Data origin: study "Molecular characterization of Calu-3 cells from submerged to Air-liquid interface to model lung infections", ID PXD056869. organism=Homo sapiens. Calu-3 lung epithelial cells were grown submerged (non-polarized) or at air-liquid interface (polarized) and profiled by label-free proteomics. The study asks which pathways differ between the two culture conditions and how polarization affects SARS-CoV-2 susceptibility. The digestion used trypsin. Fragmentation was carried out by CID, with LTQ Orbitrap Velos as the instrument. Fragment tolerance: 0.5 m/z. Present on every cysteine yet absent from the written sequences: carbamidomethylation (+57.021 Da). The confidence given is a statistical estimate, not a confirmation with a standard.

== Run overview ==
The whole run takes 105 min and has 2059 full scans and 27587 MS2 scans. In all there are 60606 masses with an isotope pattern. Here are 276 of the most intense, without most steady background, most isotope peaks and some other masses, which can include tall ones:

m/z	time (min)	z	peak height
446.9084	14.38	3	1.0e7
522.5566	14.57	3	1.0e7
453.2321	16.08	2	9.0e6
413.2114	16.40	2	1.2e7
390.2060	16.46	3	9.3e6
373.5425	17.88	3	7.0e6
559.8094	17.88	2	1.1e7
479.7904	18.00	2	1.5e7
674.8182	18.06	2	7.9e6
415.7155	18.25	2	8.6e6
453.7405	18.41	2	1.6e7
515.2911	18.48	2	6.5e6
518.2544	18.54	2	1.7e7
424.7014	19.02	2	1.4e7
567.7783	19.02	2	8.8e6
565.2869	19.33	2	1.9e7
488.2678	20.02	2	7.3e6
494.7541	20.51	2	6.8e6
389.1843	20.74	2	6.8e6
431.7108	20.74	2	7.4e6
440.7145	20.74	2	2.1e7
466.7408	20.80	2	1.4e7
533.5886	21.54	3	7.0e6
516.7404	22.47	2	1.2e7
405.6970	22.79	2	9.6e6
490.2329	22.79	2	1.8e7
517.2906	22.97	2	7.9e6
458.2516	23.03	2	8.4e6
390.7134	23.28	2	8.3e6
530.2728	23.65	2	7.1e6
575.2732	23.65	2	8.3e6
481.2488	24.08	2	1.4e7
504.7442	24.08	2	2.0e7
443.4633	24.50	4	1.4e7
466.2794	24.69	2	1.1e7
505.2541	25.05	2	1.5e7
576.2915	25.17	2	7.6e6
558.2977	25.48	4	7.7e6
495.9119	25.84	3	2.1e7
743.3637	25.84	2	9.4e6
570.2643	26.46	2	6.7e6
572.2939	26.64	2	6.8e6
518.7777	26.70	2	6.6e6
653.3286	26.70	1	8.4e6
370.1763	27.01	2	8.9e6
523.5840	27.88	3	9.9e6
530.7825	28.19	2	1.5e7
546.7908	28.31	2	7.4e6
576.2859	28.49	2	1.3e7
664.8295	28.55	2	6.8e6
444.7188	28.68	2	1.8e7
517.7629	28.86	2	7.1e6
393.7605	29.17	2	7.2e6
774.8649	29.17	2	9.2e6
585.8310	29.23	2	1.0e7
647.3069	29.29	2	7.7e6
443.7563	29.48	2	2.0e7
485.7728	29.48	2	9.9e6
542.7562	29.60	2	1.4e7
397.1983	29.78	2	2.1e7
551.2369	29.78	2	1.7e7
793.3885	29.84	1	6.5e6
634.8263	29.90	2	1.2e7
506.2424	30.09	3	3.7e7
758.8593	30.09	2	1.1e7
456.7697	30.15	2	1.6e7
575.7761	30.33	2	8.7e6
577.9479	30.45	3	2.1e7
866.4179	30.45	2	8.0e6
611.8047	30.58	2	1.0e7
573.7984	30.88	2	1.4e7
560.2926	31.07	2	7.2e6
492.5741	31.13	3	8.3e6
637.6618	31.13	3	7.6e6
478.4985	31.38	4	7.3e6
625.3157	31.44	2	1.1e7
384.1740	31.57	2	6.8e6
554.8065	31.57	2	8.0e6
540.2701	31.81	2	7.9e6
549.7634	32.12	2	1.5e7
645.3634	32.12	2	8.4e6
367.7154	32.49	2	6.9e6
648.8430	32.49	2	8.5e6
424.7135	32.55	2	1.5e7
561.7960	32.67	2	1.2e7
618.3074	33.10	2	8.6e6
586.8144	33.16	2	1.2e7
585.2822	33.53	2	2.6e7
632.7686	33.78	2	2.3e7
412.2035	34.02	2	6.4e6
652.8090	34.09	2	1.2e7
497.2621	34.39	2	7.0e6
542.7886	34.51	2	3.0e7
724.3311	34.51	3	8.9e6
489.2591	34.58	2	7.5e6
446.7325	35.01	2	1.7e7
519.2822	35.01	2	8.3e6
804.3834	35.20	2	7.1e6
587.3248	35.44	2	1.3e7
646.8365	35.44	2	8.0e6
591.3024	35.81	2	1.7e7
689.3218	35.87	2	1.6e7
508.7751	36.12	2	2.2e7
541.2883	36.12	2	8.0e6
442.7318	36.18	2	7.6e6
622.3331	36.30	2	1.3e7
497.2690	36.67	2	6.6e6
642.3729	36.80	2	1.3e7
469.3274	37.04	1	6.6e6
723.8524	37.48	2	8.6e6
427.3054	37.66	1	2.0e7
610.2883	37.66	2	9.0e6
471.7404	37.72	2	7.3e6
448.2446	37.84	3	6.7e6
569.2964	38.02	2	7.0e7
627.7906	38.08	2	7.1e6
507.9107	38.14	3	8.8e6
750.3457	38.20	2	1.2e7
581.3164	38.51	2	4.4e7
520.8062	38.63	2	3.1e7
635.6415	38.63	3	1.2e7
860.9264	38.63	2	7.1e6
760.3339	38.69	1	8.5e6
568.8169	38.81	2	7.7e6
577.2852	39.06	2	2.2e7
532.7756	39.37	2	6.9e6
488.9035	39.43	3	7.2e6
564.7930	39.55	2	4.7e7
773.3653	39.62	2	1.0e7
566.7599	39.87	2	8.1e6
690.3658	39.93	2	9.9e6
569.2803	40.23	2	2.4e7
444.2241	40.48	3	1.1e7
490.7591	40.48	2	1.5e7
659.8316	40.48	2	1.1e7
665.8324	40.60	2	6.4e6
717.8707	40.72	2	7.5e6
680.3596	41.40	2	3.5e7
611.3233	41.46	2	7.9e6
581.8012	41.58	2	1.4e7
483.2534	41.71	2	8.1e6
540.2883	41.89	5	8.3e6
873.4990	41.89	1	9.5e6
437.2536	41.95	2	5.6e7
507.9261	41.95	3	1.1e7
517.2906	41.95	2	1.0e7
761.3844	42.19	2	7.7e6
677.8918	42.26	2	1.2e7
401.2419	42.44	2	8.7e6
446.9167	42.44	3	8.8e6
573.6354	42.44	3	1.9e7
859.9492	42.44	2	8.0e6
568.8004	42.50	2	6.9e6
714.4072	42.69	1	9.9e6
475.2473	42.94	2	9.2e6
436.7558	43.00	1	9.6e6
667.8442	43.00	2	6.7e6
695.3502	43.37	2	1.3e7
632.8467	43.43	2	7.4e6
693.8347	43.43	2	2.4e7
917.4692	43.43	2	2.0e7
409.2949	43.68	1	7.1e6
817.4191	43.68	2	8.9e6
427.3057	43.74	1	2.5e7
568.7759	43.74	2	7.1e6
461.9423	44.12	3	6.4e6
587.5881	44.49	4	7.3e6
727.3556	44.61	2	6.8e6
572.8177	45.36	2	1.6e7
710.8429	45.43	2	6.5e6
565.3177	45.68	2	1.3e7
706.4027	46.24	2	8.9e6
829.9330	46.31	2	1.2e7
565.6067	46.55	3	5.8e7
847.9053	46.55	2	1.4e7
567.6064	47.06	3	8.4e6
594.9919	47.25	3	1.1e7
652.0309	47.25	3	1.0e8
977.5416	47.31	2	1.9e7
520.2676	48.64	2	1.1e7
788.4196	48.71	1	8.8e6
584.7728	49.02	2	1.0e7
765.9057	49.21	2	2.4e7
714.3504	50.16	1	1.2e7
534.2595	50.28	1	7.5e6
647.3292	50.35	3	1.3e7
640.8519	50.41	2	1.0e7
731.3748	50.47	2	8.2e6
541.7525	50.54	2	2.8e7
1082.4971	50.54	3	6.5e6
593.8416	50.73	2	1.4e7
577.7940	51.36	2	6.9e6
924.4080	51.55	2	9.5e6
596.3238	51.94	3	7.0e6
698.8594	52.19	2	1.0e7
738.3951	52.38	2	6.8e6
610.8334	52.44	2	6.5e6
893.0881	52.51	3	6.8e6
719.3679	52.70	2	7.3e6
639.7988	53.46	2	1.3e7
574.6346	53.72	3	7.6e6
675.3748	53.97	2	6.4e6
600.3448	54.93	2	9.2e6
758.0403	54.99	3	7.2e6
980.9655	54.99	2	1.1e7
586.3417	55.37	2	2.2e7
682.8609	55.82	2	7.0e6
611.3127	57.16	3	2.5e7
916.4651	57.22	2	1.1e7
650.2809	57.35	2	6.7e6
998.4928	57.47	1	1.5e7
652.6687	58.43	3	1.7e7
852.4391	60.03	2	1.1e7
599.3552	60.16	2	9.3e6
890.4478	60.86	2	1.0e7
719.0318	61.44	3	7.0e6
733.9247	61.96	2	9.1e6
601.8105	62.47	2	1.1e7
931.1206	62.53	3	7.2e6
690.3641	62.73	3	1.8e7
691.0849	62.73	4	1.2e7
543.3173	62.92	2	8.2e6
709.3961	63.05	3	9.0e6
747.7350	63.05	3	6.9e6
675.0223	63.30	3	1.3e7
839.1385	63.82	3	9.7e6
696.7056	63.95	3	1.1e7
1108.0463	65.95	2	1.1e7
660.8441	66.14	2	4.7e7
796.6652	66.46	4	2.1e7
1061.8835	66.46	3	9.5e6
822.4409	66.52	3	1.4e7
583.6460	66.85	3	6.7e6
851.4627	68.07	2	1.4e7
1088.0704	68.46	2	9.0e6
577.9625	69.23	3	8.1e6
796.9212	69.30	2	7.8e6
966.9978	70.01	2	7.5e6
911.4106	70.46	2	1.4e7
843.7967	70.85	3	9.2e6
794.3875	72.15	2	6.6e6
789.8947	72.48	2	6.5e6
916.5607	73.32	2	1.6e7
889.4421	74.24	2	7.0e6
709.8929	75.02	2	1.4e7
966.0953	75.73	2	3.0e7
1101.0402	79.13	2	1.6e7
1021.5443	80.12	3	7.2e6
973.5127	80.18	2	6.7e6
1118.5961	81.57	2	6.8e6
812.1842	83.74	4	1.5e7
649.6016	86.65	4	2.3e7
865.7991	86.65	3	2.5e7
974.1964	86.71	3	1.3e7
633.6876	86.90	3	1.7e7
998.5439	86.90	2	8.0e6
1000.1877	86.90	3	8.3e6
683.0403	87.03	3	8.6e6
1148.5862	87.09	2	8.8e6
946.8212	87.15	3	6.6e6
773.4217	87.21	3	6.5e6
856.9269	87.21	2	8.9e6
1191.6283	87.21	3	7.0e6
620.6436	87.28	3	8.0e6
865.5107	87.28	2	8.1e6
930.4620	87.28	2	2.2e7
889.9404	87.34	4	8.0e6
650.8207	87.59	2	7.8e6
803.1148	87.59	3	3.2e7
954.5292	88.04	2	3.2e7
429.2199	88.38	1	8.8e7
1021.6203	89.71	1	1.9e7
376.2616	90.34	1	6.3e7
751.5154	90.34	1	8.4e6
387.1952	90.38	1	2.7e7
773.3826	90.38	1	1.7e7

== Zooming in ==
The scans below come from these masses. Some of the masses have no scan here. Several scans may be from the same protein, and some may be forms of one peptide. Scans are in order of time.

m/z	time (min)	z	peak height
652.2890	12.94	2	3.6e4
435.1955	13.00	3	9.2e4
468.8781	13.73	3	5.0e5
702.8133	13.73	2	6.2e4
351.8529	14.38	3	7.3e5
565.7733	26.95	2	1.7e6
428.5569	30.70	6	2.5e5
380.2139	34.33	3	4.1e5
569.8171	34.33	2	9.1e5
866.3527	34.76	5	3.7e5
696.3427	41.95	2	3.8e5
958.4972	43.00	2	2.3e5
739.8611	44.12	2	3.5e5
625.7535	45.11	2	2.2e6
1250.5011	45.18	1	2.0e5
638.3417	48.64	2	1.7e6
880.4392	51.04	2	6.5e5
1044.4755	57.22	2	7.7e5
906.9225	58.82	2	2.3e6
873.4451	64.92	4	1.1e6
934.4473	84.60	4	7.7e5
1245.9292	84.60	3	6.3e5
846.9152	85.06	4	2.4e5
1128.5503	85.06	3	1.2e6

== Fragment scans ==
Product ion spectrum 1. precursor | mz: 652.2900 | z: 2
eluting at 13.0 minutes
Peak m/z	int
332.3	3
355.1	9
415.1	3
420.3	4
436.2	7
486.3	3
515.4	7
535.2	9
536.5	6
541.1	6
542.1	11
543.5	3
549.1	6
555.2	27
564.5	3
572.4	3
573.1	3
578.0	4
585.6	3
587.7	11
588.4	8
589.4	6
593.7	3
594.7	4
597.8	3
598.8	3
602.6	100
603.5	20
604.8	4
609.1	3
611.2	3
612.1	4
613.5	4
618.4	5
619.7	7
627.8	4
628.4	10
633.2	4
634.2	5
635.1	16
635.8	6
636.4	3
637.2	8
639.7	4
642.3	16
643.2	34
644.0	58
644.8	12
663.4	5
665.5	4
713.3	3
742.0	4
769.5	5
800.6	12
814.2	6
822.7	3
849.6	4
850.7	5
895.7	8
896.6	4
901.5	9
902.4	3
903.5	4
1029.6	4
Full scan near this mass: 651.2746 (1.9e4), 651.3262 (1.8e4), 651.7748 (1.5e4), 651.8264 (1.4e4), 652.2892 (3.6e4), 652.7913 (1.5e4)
Annotated peaks: y3 436.2, b5-H2O 486.3, y4 535.2, precursor-H2O²⁺ 643.2, y5 663.4, y6 800.6, y7 901.5, y7+i 902.4, y9 1029.6
Interpretation: CNGATHQVTCR - 0.99

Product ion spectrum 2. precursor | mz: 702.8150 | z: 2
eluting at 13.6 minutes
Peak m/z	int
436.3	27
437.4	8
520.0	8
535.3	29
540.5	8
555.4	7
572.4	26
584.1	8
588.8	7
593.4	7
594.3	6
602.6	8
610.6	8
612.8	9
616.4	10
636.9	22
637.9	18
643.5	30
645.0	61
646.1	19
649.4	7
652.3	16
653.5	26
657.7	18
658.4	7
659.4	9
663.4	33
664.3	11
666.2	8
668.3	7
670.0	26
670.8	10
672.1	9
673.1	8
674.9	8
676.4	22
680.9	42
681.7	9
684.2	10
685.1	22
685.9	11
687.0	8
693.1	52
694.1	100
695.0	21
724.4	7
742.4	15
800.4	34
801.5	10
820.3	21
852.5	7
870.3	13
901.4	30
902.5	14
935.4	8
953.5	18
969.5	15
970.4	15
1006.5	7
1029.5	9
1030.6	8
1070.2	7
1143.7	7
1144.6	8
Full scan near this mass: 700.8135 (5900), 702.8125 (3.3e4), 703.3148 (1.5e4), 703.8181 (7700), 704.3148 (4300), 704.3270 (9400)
Relative to scan 1, this peptide measures about 101.05 Da heavier. Shared peaks include that scan's y3, y4, y5, y6, y7 and y9.
Annotated peaks: y3 436.3, y3+i 437.4, y4 535.3, y10²⁺ 572.4, y11²⁺ 652.3, y5 663.4, y5+i 664.3, precursor-H2O²⁺ 694.1, b7-H2O 724.4, b7 742.4, y6 800.4, y6+i 801.5, b8-H2O 852.5, b8 870.3, y7 901.4, y7+i 902.5, b9 969.5, y9 1029.5, y10 1143.7
Interpretation: TCNGATHQVTCR - 0.99

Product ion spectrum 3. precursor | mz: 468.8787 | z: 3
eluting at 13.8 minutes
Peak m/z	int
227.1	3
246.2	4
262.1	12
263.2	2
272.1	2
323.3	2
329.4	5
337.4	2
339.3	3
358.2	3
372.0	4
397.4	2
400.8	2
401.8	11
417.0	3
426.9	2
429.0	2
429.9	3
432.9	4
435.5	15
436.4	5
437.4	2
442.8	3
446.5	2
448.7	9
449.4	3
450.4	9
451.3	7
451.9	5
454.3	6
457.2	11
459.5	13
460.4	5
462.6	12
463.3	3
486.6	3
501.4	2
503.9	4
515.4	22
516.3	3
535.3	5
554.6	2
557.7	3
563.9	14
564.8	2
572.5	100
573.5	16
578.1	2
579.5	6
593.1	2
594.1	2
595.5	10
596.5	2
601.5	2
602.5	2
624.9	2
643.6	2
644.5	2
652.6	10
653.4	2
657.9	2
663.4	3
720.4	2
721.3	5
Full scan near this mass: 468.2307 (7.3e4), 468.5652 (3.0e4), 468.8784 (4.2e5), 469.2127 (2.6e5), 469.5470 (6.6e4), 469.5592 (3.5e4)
The same neutral mass as scan 2, in a different charge state and at about the same time. The peaks in common include scan 2's y4, y5, y10²⁺ and y11²⁺.
Annotated peaks: b2 262.1, y11³⁺ or b8²⁺ 435.5, y9²⁺ 515.4, y4 535.3, y10²⁺ 572.5, y11²⁺ 652.6, y5 663.4
Interpretation: TCNGATHQVTCR - 0.99

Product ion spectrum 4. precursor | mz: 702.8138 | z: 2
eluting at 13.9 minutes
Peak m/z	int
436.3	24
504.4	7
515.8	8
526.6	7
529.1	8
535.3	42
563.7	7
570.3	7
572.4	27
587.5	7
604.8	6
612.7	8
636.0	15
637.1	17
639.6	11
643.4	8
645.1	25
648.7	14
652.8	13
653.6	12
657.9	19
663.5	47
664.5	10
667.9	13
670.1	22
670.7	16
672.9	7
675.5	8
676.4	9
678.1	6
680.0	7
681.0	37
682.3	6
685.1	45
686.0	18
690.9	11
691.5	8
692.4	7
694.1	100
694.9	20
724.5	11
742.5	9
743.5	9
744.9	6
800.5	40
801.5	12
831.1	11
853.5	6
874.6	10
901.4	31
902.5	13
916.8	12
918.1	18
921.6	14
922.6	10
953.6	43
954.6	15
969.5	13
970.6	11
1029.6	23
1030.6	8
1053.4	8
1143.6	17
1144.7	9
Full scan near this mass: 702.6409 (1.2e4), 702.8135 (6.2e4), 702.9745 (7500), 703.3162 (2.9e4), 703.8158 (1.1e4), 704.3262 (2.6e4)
Same neutral mass as scan 3, in a different charge state and at about the same time. Shared peaks include that scan's y4, y5 and y10²⁺.
Annotated peaks: y3 436.3, b5 504.4, y4 535.3, y10²⁺ 572.4, y5 663.5, y5+i 664.5, precursor-H2O²⁺ 694.1, b7 742.5, y6 800.5, y6+i 801.5, b8-NH3 853.5, y7 901.4, y7+i 902.5, b9 969.5, y9 1029.6, y9+i 1030.6, b10-NH3 1053.4, y10 1143.6, y10+i 1144.7
Interpretation: TCNGATHQVTCR - 0.99

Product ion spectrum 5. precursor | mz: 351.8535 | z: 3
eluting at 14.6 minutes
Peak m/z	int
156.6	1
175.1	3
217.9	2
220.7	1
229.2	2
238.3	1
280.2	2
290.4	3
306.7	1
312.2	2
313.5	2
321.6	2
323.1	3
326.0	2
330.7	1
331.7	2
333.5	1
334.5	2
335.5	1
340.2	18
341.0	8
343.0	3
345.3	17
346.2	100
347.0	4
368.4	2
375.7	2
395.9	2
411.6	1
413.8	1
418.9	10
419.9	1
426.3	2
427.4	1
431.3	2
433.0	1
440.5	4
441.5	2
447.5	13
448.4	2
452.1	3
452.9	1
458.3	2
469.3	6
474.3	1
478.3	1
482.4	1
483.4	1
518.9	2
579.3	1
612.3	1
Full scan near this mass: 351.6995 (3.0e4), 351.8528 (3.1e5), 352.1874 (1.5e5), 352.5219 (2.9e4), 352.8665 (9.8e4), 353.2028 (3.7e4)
Annotated peaks: y1 175.1, y5²⁺ 290.4, y2 312.2, precursor-H2O³⁺ 346.2, y6²⁺ 368.4, y7²⁺ 418.9, b8²⁺ 440.5, y8²⁺ 447.5
Interpretation: CGTRPGLHR - 0.99

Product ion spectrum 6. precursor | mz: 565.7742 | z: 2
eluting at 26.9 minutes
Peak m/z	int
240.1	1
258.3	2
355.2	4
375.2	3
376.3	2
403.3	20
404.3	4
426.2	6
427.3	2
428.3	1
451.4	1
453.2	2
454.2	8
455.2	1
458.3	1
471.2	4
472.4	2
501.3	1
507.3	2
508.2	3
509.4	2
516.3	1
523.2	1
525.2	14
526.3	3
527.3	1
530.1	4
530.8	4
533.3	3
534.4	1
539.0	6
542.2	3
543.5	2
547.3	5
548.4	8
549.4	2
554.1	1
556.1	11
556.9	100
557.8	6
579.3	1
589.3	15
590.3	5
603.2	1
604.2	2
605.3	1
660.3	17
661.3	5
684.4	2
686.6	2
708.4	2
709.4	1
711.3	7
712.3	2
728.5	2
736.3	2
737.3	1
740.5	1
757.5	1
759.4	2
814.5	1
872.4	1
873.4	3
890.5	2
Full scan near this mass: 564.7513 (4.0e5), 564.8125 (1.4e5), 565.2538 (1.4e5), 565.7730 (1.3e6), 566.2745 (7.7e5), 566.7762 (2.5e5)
Annotated peaks: b3-NH3 355.2, y4 403.3, y4+i 404.3, b4-NH3 454.2, b4-NH3+i 455.2, b4 471.2, b5-NH3 525.2, b5-NH3+i 526.3, b5 542.2, precursor-H2O²⁺ 556.9, y5 589.3, y5+i 590.3, y6 660.3, y6+i 661.3, b6-NH3 711.3, b6-NH3+i 712.3, y8 873.4
Interpretation: QENVAWGNGR - 0.99

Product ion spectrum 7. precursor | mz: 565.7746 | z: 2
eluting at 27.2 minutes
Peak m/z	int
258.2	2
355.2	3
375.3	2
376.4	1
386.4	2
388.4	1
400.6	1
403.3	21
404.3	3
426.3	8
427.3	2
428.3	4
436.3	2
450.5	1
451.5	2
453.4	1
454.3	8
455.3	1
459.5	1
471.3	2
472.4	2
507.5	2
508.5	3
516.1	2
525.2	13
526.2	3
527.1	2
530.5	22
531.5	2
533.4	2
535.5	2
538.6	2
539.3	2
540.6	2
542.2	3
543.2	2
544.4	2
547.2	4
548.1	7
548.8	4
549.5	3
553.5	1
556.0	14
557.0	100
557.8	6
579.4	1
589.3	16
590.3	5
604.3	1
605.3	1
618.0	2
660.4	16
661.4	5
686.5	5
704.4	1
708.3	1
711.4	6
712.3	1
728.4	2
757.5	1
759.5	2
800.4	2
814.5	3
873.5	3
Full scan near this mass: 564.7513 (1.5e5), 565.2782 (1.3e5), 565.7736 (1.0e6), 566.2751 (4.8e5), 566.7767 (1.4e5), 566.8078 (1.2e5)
The same precursor as scan 6 and at about the same time. The peaks in common include scan 6's b4, y4, y5, y6 and y8.
Annotated peaks: b2 258.2, b3-NH3 355.2, y4 403.3, y4+i 404.3, b4-NH3 454.3, b4-NH3+i 455.3, b4 471.3, b5-NH3 525.2, b5-NH3+i 526.2, precursor-H2O²⁺ 557.0, y5 589.3, y5+i 590.3, y6 660.4, y6+i 661.4, b6-NH3 711.4, b6-NH3+i 712.3, b6 728.4, y8 873.5
Interpretation: QENVAWGNGR - 0.99

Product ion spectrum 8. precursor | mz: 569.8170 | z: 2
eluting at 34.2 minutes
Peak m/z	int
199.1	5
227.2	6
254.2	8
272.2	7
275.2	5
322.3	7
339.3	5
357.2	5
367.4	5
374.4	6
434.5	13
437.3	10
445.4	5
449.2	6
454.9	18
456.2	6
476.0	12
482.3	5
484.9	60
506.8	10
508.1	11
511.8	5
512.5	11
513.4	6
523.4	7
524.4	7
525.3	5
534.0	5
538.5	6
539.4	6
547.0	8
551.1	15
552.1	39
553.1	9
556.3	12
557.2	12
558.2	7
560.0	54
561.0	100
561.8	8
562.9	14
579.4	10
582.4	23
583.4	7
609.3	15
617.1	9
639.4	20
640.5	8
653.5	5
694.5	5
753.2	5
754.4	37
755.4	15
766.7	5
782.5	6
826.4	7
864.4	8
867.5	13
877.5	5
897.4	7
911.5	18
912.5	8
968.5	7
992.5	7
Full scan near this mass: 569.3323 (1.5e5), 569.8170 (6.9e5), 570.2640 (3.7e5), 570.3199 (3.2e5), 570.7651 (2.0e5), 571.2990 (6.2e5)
Annotated peaks: b3-H2O 254.2, b3 272.2, y3 275.2, b4-H2O 367.4, y4 374.4, y9²⁺ 434.5, y5 445.4, b5-H2O 482.3, y10²⁺ 484.9, precursor-H2O²⁺ 561.0, y6 582.4, y6+i 583.4, y7 639.4, y7+i 640.5, b7 694.5, y8 754.4, y8+i 755.4, b9 864.4, y9 867.5, y10 968.5, b11 992.5
Interpretation: GLTIDGHAVGAK - 0.99

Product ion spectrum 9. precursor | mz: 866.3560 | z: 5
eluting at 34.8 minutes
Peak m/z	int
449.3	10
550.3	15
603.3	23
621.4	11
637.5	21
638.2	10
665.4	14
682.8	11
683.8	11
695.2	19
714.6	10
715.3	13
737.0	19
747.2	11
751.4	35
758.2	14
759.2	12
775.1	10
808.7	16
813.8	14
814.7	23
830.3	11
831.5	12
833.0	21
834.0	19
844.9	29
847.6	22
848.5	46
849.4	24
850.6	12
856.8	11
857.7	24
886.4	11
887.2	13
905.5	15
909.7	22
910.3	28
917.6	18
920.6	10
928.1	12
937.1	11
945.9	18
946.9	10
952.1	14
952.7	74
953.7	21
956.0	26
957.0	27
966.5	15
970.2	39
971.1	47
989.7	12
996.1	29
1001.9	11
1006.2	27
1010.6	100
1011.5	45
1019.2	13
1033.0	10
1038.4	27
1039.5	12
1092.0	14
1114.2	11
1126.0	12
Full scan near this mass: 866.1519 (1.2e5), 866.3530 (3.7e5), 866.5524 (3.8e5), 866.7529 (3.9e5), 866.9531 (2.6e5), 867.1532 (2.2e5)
Annotated peaks: y4 449.3, y5 550.3, y6 621.4, b13²⁺ 737.0, b21³⁺ 751.4, y7 758.2, y26³⁺ 952.7
Interpretation: CECGPGGHVTCQEGAACGPHEECRLEDGVQACHATGCGR selected as M+1 - 0.90

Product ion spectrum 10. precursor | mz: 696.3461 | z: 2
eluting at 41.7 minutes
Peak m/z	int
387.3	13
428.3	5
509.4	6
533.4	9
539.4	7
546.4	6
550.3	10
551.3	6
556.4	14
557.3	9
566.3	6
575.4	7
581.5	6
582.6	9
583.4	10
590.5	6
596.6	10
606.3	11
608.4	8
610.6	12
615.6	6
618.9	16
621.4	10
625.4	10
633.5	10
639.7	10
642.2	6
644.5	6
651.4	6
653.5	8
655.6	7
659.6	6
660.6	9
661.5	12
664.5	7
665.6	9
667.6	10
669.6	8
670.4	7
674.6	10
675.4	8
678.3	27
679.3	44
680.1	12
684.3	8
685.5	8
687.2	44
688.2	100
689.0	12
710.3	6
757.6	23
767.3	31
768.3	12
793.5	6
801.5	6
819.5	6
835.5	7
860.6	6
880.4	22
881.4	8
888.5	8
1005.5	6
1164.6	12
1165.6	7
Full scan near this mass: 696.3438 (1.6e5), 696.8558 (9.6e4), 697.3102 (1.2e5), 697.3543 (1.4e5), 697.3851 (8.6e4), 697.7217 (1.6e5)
Annotated peaks: y3 387.3, y4 550.3, b6-NH3 608.4, b6 625.4, b7-H2O 664.5, precursor-H2O²⁺ 687.2, precursor-NH3²⁺ 688.2, y5 710.3, y6 767.3, y6+i 768.3, y7 880.4, y7+i 881.4, b9 1005.5, y10 1164.6, y10+i 1165.6
Interpretation: VQNGLLGCYPDR - 0.99

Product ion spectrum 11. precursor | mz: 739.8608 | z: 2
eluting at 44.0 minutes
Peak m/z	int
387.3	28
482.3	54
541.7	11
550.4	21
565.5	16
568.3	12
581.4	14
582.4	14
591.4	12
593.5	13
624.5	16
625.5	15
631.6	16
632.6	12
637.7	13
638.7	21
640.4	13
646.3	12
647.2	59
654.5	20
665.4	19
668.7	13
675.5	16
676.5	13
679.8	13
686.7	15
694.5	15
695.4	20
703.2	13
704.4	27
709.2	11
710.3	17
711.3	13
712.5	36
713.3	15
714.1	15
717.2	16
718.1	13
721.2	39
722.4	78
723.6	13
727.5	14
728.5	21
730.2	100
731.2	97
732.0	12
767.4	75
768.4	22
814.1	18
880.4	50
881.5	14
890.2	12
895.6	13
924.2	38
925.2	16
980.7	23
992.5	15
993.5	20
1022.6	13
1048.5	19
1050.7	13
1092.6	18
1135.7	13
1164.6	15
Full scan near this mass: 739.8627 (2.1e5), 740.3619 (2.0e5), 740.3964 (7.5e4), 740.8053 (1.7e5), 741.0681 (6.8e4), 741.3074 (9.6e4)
Against scan 10, the neutral mass is about 87.03 Da heavier. The peaks in common include scan 10's y3, y4, y5, y6, y7 and y10. Shifted by that mass: that scan's b6 to 712.5 (b7 here), b9 to 1092.6 (b10 here).
Annotated peaks: y3 387.3, y4 550.4, b6-H2O 581.4, y11²⁺ 647.2, b7-H2O 694.5, y5 710.3, b7 712.5, b7+i 713.3, y6 767.4, y6+i 768.4, y7 880.4, y7+i 881.5, y8 993.5, y9 1050.7, b10 1092.6, y10 1164.6
Interpretation: SVQNGLLGCYPDR - 0.99

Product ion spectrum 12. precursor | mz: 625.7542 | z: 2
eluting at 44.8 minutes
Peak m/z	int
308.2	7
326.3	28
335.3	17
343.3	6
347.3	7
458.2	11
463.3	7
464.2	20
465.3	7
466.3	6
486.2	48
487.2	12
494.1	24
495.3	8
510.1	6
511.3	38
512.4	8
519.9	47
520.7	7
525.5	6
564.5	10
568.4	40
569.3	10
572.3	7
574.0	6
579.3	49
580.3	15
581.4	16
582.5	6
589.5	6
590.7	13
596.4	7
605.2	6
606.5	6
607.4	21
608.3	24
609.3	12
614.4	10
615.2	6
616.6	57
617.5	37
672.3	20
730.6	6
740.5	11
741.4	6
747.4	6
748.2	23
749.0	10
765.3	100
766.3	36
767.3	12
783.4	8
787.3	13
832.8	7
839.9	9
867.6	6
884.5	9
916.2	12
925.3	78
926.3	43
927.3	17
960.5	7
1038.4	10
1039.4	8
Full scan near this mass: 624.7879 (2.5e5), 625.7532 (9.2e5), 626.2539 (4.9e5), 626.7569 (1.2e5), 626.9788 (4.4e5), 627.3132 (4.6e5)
Annotated peaks: b3-H2O 308.2, b3 326.3, y2 335.3, y6²⁺ 463.3, y3 464.2, y3+i 465.3, b4 486.2, b4+i 487.2, y7²⁺ 519.9, y8²⁺ 568.4, y4 579.3, y4+i 580.3, precursor-H2O²⁺ 616.6, b5 672.3, y5-H2O 747.4, y5 765.3, y5+i 766.3, b6 787.3, b7 916.2, y6 925.3, y6+i 926.3, y7 1038.4
Interpretation: DPLCWDECR - 0.99

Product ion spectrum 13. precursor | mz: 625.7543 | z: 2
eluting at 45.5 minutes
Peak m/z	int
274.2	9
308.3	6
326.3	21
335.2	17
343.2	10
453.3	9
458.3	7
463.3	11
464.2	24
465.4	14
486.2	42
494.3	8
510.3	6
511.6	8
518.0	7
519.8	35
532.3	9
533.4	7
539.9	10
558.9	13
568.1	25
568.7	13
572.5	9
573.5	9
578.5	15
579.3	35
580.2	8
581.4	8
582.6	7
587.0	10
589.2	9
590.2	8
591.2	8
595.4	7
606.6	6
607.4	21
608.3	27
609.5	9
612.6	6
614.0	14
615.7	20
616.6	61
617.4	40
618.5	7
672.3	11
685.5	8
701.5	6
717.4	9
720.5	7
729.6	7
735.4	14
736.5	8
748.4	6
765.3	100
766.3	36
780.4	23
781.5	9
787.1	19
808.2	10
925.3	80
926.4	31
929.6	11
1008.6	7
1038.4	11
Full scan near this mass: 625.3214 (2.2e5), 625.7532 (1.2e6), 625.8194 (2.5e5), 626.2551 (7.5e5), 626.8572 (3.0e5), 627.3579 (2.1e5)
Same precursor as scan 12. The peaks in common include scan 12's y2, y3, y4, y5, y6, y6²⁺, y7 and y7²⁺.
Annotated peaks: b3-H2O 308.3, b3 326.3, y2 335.2, a4 458.3, y6²⁺ 463.3, y3 464.2, b4 486.2, y7²⁺ 519.8, y4 579.3, y4+i 580.2, precursor-H2O²⁺ 616.6, b5 672.3, y5-NH3 748.4, y5 765.3, y5+i 766.3, y6 925.3, y6+i 926.4, y7 1038.4
Interpretation: DPLCWDECR - 0.99

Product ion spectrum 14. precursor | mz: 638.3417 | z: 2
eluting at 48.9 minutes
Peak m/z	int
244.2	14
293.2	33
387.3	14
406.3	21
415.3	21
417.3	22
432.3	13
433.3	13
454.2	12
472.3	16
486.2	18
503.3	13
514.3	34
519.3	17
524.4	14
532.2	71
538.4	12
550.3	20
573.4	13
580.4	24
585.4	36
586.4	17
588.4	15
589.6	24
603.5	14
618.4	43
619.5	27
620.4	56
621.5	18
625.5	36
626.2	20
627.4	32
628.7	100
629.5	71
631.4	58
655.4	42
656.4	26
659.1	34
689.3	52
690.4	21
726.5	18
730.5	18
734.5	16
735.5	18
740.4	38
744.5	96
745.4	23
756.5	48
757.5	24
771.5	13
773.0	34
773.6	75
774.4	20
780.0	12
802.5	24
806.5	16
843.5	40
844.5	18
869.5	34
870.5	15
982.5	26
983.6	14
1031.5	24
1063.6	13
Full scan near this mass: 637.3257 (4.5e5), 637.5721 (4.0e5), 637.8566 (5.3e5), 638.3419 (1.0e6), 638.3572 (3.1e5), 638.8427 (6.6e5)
Annotated peaks: b4-H2O 415.3, y3 417.3, b5-H2O or y4-H2O 514.3, y9²⁺ 524.4, y4 532.2, b6-H2O 627.4, y5 631.4, y6 744.5, y6+i 745.4, y7 843.5, y7+i 844.5
Interpretation: EVGFVLVDNQR - 0.99

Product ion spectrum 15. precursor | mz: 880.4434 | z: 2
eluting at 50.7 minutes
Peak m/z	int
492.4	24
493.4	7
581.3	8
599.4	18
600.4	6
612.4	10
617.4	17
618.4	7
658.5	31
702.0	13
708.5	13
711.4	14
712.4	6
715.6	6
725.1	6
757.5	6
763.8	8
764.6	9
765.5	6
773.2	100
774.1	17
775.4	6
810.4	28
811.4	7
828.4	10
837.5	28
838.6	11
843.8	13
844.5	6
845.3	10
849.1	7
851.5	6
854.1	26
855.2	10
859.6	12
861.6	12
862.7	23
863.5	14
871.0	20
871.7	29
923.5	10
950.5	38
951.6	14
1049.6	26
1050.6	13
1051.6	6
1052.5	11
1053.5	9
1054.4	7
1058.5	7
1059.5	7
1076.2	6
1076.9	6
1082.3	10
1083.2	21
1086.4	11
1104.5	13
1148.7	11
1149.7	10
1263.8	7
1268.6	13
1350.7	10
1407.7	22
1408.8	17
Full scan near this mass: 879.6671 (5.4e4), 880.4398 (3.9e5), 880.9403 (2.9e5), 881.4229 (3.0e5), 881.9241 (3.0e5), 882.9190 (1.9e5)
Annotated peaks: y4 492.4, y4+i 493.4, y6 or b13²⁺ 708.5, b7 711.4, b7+i 712.4, y14²⁺ 773.2, b8 810.4, b8+i 811.4, y7 837.5, y7+i 838.6, precursor-H2O²⁺ 871.7, b9 923.5, y8 950.5, y8+i 951.6, y9 1049.6, y9+i 1050.6, b10 1052.5, b10+i 1053.5, y10 1148.7, y10+i 1149.7, y11 1263.8, b12 1268.6, y12 1350.7, y13 1407.7, y13+i 1408.8
Interpretation: SQHGSDVVIETDFGLR - 0.99

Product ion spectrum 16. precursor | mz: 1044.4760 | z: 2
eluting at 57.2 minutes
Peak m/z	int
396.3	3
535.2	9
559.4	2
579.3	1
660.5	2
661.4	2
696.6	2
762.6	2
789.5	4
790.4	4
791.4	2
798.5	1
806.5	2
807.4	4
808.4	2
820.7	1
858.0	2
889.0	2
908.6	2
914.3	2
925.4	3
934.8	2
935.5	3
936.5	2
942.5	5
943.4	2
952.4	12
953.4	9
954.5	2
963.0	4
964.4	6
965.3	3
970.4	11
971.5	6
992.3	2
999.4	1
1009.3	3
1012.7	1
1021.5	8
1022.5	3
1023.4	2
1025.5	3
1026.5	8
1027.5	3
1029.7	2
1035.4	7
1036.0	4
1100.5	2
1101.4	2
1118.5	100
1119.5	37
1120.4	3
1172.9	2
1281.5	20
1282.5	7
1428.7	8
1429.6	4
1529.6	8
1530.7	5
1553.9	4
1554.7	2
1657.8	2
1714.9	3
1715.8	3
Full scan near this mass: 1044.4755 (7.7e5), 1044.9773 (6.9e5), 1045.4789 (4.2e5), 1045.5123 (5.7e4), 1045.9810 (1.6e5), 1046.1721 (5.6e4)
Annotated peaks: y4 535.2, b6 660.5, b7-H2O 789.5, b7 807.4, b7+i 808.4, y15²⁺ 858.0, a8 942.5, b8-H2O 952.4, y17²⁺ 963.0, y8 964.4, y8+i 965.3, b8 970.4, b8+i 971.5, y9 1021.5, y9+i 1022.5, y10-H2O 1100.5, y10 1118.5, y10+i 1119.5, y11 1281.5, y11+i 1282.5, y12 1428.7, y12+i 1429.6, y13 1529.6, y13+i 1530.7, y15 1714.9, y15+i 1715.8
Interpretation: YPLGQTFYPGPGCDSLCR - 0.99

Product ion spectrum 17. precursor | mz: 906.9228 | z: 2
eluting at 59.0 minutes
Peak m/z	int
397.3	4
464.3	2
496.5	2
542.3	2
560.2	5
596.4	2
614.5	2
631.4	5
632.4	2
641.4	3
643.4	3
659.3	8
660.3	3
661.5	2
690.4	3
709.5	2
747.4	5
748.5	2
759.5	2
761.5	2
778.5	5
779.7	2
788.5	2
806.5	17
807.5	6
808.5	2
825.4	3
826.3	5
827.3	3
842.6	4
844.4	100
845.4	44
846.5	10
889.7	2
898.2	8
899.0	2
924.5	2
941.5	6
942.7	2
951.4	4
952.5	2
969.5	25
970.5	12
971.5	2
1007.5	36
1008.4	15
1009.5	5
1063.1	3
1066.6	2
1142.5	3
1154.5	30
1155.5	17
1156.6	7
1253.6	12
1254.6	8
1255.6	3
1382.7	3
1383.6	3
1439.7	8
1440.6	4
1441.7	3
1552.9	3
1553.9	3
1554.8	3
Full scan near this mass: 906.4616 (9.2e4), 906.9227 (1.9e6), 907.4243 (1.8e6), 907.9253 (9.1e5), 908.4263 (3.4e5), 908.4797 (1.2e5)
Annotated peaks: y3 464.3, b5-H2O 542.3, b5 560.2, a6 631.4, b6-H2O 641.4, b6 659.3, b6+i 660.3, y5 690.4, y6 747.4, y6+i 748.5, a7 778.5, b7-H2O 788.5, b7 806.5, b7+i 807.5, y14²⁺ 825.4, y7 844.4, y7+i 845.4, precursor-H2O²⁺ 898.2, a8 941.5, b8-H2O 951.4, b8 969.5, b8+i 970.5, y8 1007.5, y8+i 1008.4, b9 1066.6, y9 1154.5, y9+i 1155.5, y10 1253.6, y10+i 1254.6, y11 1382.7, y11+i 1383.6, y12 1439.7, y12+i 1440.6, y13 1552.9, y13+i 1553.9
Interpretation: YPLGEVFYPGPECER - 0.99

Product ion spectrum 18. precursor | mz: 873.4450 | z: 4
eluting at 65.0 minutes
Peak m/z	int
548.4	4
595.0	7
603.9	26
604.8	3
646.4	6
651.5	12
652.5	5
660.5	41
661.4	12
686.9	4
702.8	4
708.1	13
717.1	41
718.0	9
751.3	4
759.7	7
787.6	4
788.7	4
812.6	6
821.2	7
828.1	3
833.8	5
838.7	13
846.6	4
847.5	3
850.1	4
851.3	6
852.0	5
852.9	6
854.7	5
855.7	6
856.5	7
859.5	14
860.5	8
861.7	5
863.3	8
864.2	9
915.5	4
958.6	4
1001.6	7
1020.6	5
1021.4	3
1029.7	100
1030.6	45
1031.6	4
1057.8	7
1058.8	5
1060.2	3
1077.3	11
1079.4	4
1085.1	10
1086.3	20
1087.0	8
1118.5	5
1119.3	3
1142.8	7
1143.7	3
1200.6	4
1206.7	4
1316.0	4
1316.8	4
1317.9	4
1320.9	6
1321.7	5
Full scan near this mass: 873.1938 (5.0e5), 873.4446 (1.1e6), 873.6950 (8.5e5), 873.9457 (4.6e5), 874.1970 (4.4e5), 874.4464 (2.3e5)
Annotated peaks: y5 548.4, b10²⁺ 603.9, b11-H2O²⁺ 651.5, b11²⁺ 660.5, b12-H2O²⁺ 708.1, b12²⁺ 717.1, b6 751.3, y8 859.5, y8+i 860.5, y9 958.6, y19²⁺ 1029.7, y10 1057.8, y10+i 1058.8, y20-H2O²⁺ or b29³⁺ 1077.3, y20²⁺ 1086.3, y21²⁺ 1142.8, y24²⁺ 1320.9
Interpretation: HTTCNHVVEQLLPTSAWGTHYVVPTLASQSR selected as M+1 - 0.90

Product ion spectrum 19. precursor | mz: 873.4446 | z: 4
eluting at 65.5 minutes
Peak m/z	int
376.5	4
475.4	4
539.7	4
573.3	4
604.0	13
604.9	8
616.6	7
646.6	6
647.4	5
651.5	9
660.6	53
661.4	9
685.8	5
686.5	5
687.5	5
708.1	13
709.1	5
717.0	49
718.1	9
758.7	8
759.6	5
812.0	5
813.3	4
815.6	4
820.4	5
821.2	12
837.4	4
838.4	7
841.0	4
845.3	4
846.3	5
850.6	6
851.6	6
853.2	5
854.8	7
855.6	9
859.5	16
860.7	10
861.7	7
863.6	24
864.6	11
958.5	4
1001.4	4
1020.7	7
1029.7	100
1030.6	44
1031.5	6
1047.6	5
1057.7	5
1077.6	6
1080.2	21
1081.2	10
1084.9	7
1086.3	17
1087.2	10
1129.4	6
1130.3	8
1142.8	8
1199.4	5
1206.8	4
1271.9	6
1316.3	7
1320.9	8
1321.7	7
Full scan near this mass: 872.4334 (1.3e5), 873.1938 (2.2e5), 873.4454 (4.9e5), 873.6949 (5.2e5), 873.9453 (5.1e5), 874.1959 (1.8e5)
Annotated peaks: b8²⁺ 475.4, b10²⁺ 604.0, b11²⁺ 660.6, b12²⁺ 717.0, y14²⁺ 758.7, y15²⁺ 851.6, y8 or b15²⁺ 859.5, y9 958.5, y19²⁺ 1029.7, y10 1057.7, y20²⁺ 1086.3, y21²⁺ 1142.8, y22²⁺ 1206.8, b23²⁺ 1316.3, y24²⁺ 1320.9
Interpretation: HTTCNHVVEQLLPTSAWGTHYVVPTLASQSR selected as M+1 - 0.90

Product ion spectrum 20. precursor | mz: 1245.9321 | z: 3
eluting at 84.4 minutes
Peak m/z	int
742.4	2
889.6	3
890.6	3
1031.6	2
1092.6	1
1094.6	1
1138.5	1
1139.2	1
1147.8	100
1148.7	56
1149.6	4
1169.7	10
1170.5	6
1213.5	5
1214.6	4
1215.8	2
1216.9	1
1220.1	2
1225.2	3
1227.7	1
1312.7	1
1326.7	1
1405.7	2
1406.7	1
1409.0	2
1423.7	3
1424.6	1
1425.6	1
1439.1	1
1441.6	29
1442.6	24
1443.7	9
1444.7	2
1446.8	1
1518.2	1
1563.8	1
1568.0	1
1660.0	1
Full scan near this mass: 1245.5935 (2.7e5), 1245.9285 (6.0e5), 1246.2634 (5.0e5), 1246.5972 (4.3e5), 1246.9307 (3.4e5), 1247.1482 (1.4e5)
Annotated peaks: y8 889.6, y19²⁺ 1147.8, y30³⁺ 1169.7, b11 1213.5, b11+i 1214.6, b13 1441.6, b13+i 1442.6
Interpretation: LDGPFAVCHDTLDPRPFLEQCVYDLCVVGGER selected as M+1 - 0.60

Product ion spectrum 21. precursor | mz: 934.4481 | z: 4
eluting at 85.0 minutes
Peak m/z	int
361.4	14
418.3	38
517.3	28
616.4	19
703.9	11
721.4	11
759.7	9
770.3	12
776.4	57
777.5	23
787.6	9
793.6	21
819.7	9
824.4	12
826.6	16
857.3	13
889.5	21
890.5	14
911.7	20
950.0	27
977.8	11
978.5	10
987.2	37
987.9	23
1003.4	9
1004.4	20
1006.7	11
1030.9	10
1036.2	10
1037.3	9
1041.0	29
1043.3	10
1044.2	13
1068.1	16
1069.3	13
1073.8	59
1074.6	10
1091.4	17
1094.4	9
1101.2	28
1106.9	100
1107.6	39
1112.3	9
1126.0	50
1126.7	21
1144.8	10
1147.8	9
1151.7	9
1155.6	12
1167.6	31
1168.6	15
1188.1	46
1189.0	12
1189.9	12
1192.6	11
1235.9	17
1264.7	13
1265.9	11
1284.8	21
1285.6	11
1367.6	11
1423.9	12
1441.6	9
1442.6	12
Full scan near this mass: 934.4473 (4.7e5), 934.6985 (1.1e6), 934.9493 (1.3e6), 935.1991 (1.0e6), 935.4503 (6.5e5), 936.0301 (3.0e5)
Annotated peaks: y3 361.4, y4 418.3, y5 517.3, y6 616.4, b13²⁺ 721.4, y7 776.4, y7+i 777.5, y8 889.5, y8+i 890.5, b25³⁺ 987.2, y9 1004.4, b27³⁺ 1073.8, b19²⁺ 1091.4, b28³⁺ 1106.9, b29³⁺ 1126.0, y19²⁺ 1147.8, y10 1167.6, y10+i 1168.6, b22²⁺ 1284.8, b24²⁺ 1423.9, b13 1441.6
Interpretation: LDGPFAVCHDTLDPRPFLEQCVYDLCVVGGER - 0.90

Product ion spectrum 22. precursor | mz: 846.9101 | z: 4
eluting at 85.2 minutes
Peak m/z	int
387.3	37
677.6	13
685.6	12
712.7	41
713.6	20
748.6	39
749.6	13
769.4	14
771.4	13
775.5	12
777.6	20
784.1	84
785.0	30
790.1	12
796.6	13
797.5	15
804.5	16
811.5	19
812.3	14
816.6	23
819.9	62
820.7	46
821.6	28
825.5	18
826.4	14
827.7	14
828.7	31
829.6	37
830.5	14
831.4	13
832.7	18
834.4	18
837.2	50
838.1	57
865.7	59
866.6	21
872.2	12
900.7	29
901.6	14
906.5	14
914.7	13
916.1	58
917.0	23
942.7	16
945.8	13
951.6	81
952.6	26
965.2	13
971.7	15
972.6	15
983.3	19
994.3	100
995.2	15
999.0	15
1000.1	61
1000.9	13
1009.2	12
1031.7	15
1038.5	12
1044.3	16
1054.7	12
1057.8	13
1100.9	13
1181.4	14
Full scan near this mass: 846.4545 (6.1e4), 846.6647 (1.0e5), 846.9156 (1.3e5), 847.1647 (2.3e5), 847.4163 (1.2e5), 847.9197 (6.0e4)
Annotated peaks: b3 387.3, y14²⁺ 748.6, y15²⁺ 784.1, b8-NH3 797.5, b16²⁺ 828.7, y16²⁺ 865.7, y17²⁺ 916.1, b18²⁺ 945.8, y18²⁺ 951.6, y22²⁺ 1181.4
Interpretation: CLLPGQ[Deamidated]SGPLCDALATYAAACQAAGATVHPWR - 0.55; or CLLPGQSGPLCDALATYAAACQAAGATVHPWR selected as M+1 - 0.20

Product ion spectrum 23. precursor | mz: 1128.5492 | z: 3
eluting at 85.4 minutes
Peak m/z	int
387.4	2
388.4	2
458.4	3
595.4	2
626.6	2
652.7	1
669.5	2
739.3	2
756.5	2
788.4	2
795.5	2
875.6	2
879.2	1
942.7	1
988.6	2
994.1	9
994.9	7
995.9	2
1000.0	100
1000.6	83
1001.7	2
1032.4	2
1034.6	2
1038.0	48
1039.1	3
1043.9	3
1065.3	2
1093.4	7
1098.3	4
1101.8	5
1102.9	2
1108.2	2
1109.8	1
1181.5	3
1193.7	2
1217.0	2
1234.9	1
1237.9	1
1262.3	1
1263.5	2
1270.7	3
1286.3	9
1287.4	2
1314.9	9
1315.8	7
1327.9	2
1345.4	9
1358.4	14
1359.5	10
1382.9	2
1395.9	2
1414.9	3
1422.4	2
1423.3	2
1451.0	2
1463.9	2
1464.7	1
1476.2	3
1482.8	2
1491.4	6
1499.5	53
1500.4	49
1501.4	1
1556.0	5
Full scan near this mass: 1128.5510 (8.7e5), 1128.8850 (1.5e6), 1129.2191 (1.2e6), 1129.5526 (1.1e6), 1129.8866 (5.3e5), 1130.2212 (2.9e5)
Annotated peaks: b3 387.4, y3 458.4, y4 595.4, b6 669.5, y29-H2O³⁺ 994.1, y29³⁺ 1000.0, y20²⁺ 1043.9, y22²⁺ 1181.5, a12 1270.7, y24²⁺ or b26-H2O²⁺ 1286.3, y25²⁺ 1314.9, b27²⁺ 1345.4, y26²⁺ 1358.4, y29²⁺ 1499.5, y30²⁺ 1556.0
Interpretation: CLLPGQSGPLCDALATYAAACQAAGATVHPWR - 0.99

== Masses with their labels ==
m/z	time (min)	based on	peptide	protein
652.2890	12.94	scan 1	CNGATHQVTCR	FCGBP
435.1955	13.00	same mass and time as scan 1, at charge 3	CNGATHQVTCR	FCGBP
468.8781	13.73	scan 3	TCNGATHQVTCR	FCGBP
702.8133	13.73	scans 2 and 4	TCNGATHQVTCR	FCGBP
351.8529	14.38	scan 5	CGTRPGLHR	FCGBP
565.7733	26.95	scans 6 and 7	QENVAWGNGR	FCGBP
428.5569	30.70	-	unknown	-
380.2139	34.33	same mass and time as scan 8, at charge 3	GLTIDGHAVGAK	FCGBP
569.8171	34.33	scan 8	GLTIDGHAVGAK	FCGBP
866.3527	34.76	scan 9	CECGPGGHVTCQEGAACGPHEECRLEDGVQACHATGCGR selected as M+1	FCGBP
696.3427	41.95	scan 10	VQNGLLGCYPDR	FCGBP
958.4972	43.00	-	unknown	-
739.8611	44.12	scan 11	SVQNGLLGCYPDR	FCGBP
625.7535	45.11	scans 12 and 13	DPLCWDECR	FCGBP
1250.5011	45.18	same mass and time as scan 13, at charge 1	DPLCWDECR	FCGBP
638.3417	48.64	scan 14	EVGFVLVDNQR	FCGBP
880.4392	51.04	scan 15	SQHGSDVVIETDFGLR	FCGBP
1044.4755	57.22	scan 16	YPLGQTFYPGPGCDSLCR	FCGBP
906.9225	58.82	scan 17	YPLGEVFYPGPECER	FCGBP
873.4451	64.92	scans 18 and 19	HTTCNHVVEQLLPTSAWGTHYVVPTLASQSR selected as M+1	FCGBP
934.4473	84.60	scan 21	LDGPFAVCHDTLDPRPFLEQCVYDLCVVGGER	FCGBP
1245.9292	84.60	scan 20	LDGPFAVCHDTLDPRPFLEQCVYDLCVVGGER selected as M+1 (uncertain)	FCGBP, if the peptide is right
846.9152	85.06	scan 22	CLLPGQ[Deamidated]SGPLCDALATYAAACQAAGATVHPWR (uncertain)	FCGBP, if the peptide is right
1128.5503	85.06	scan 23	CLLPGQSGPLCDALATYAAACQAAGATVHPWR	FCGBP

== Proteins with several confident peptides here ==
- Scans 1, 2, 3, 4, 5, 6, 7, 8, 9, 10, 11, 12, 13, 14, 15, 16, 17, 18, 19, 21 and 23: 16 peptides of IgGFc-binding protein (FCGBP, Q9Y6R7). These scans cover residues 232-262, 369-380, 546-556, 680-711, 825-836, 848-860, 1096-1127, 1282-1290, 1295-1304, 1350-1365, 1850-1858, 2399-2416, 4801-4815 and 4817-4855 of its 5405 residues. Scans 20 and 22 may belong here too.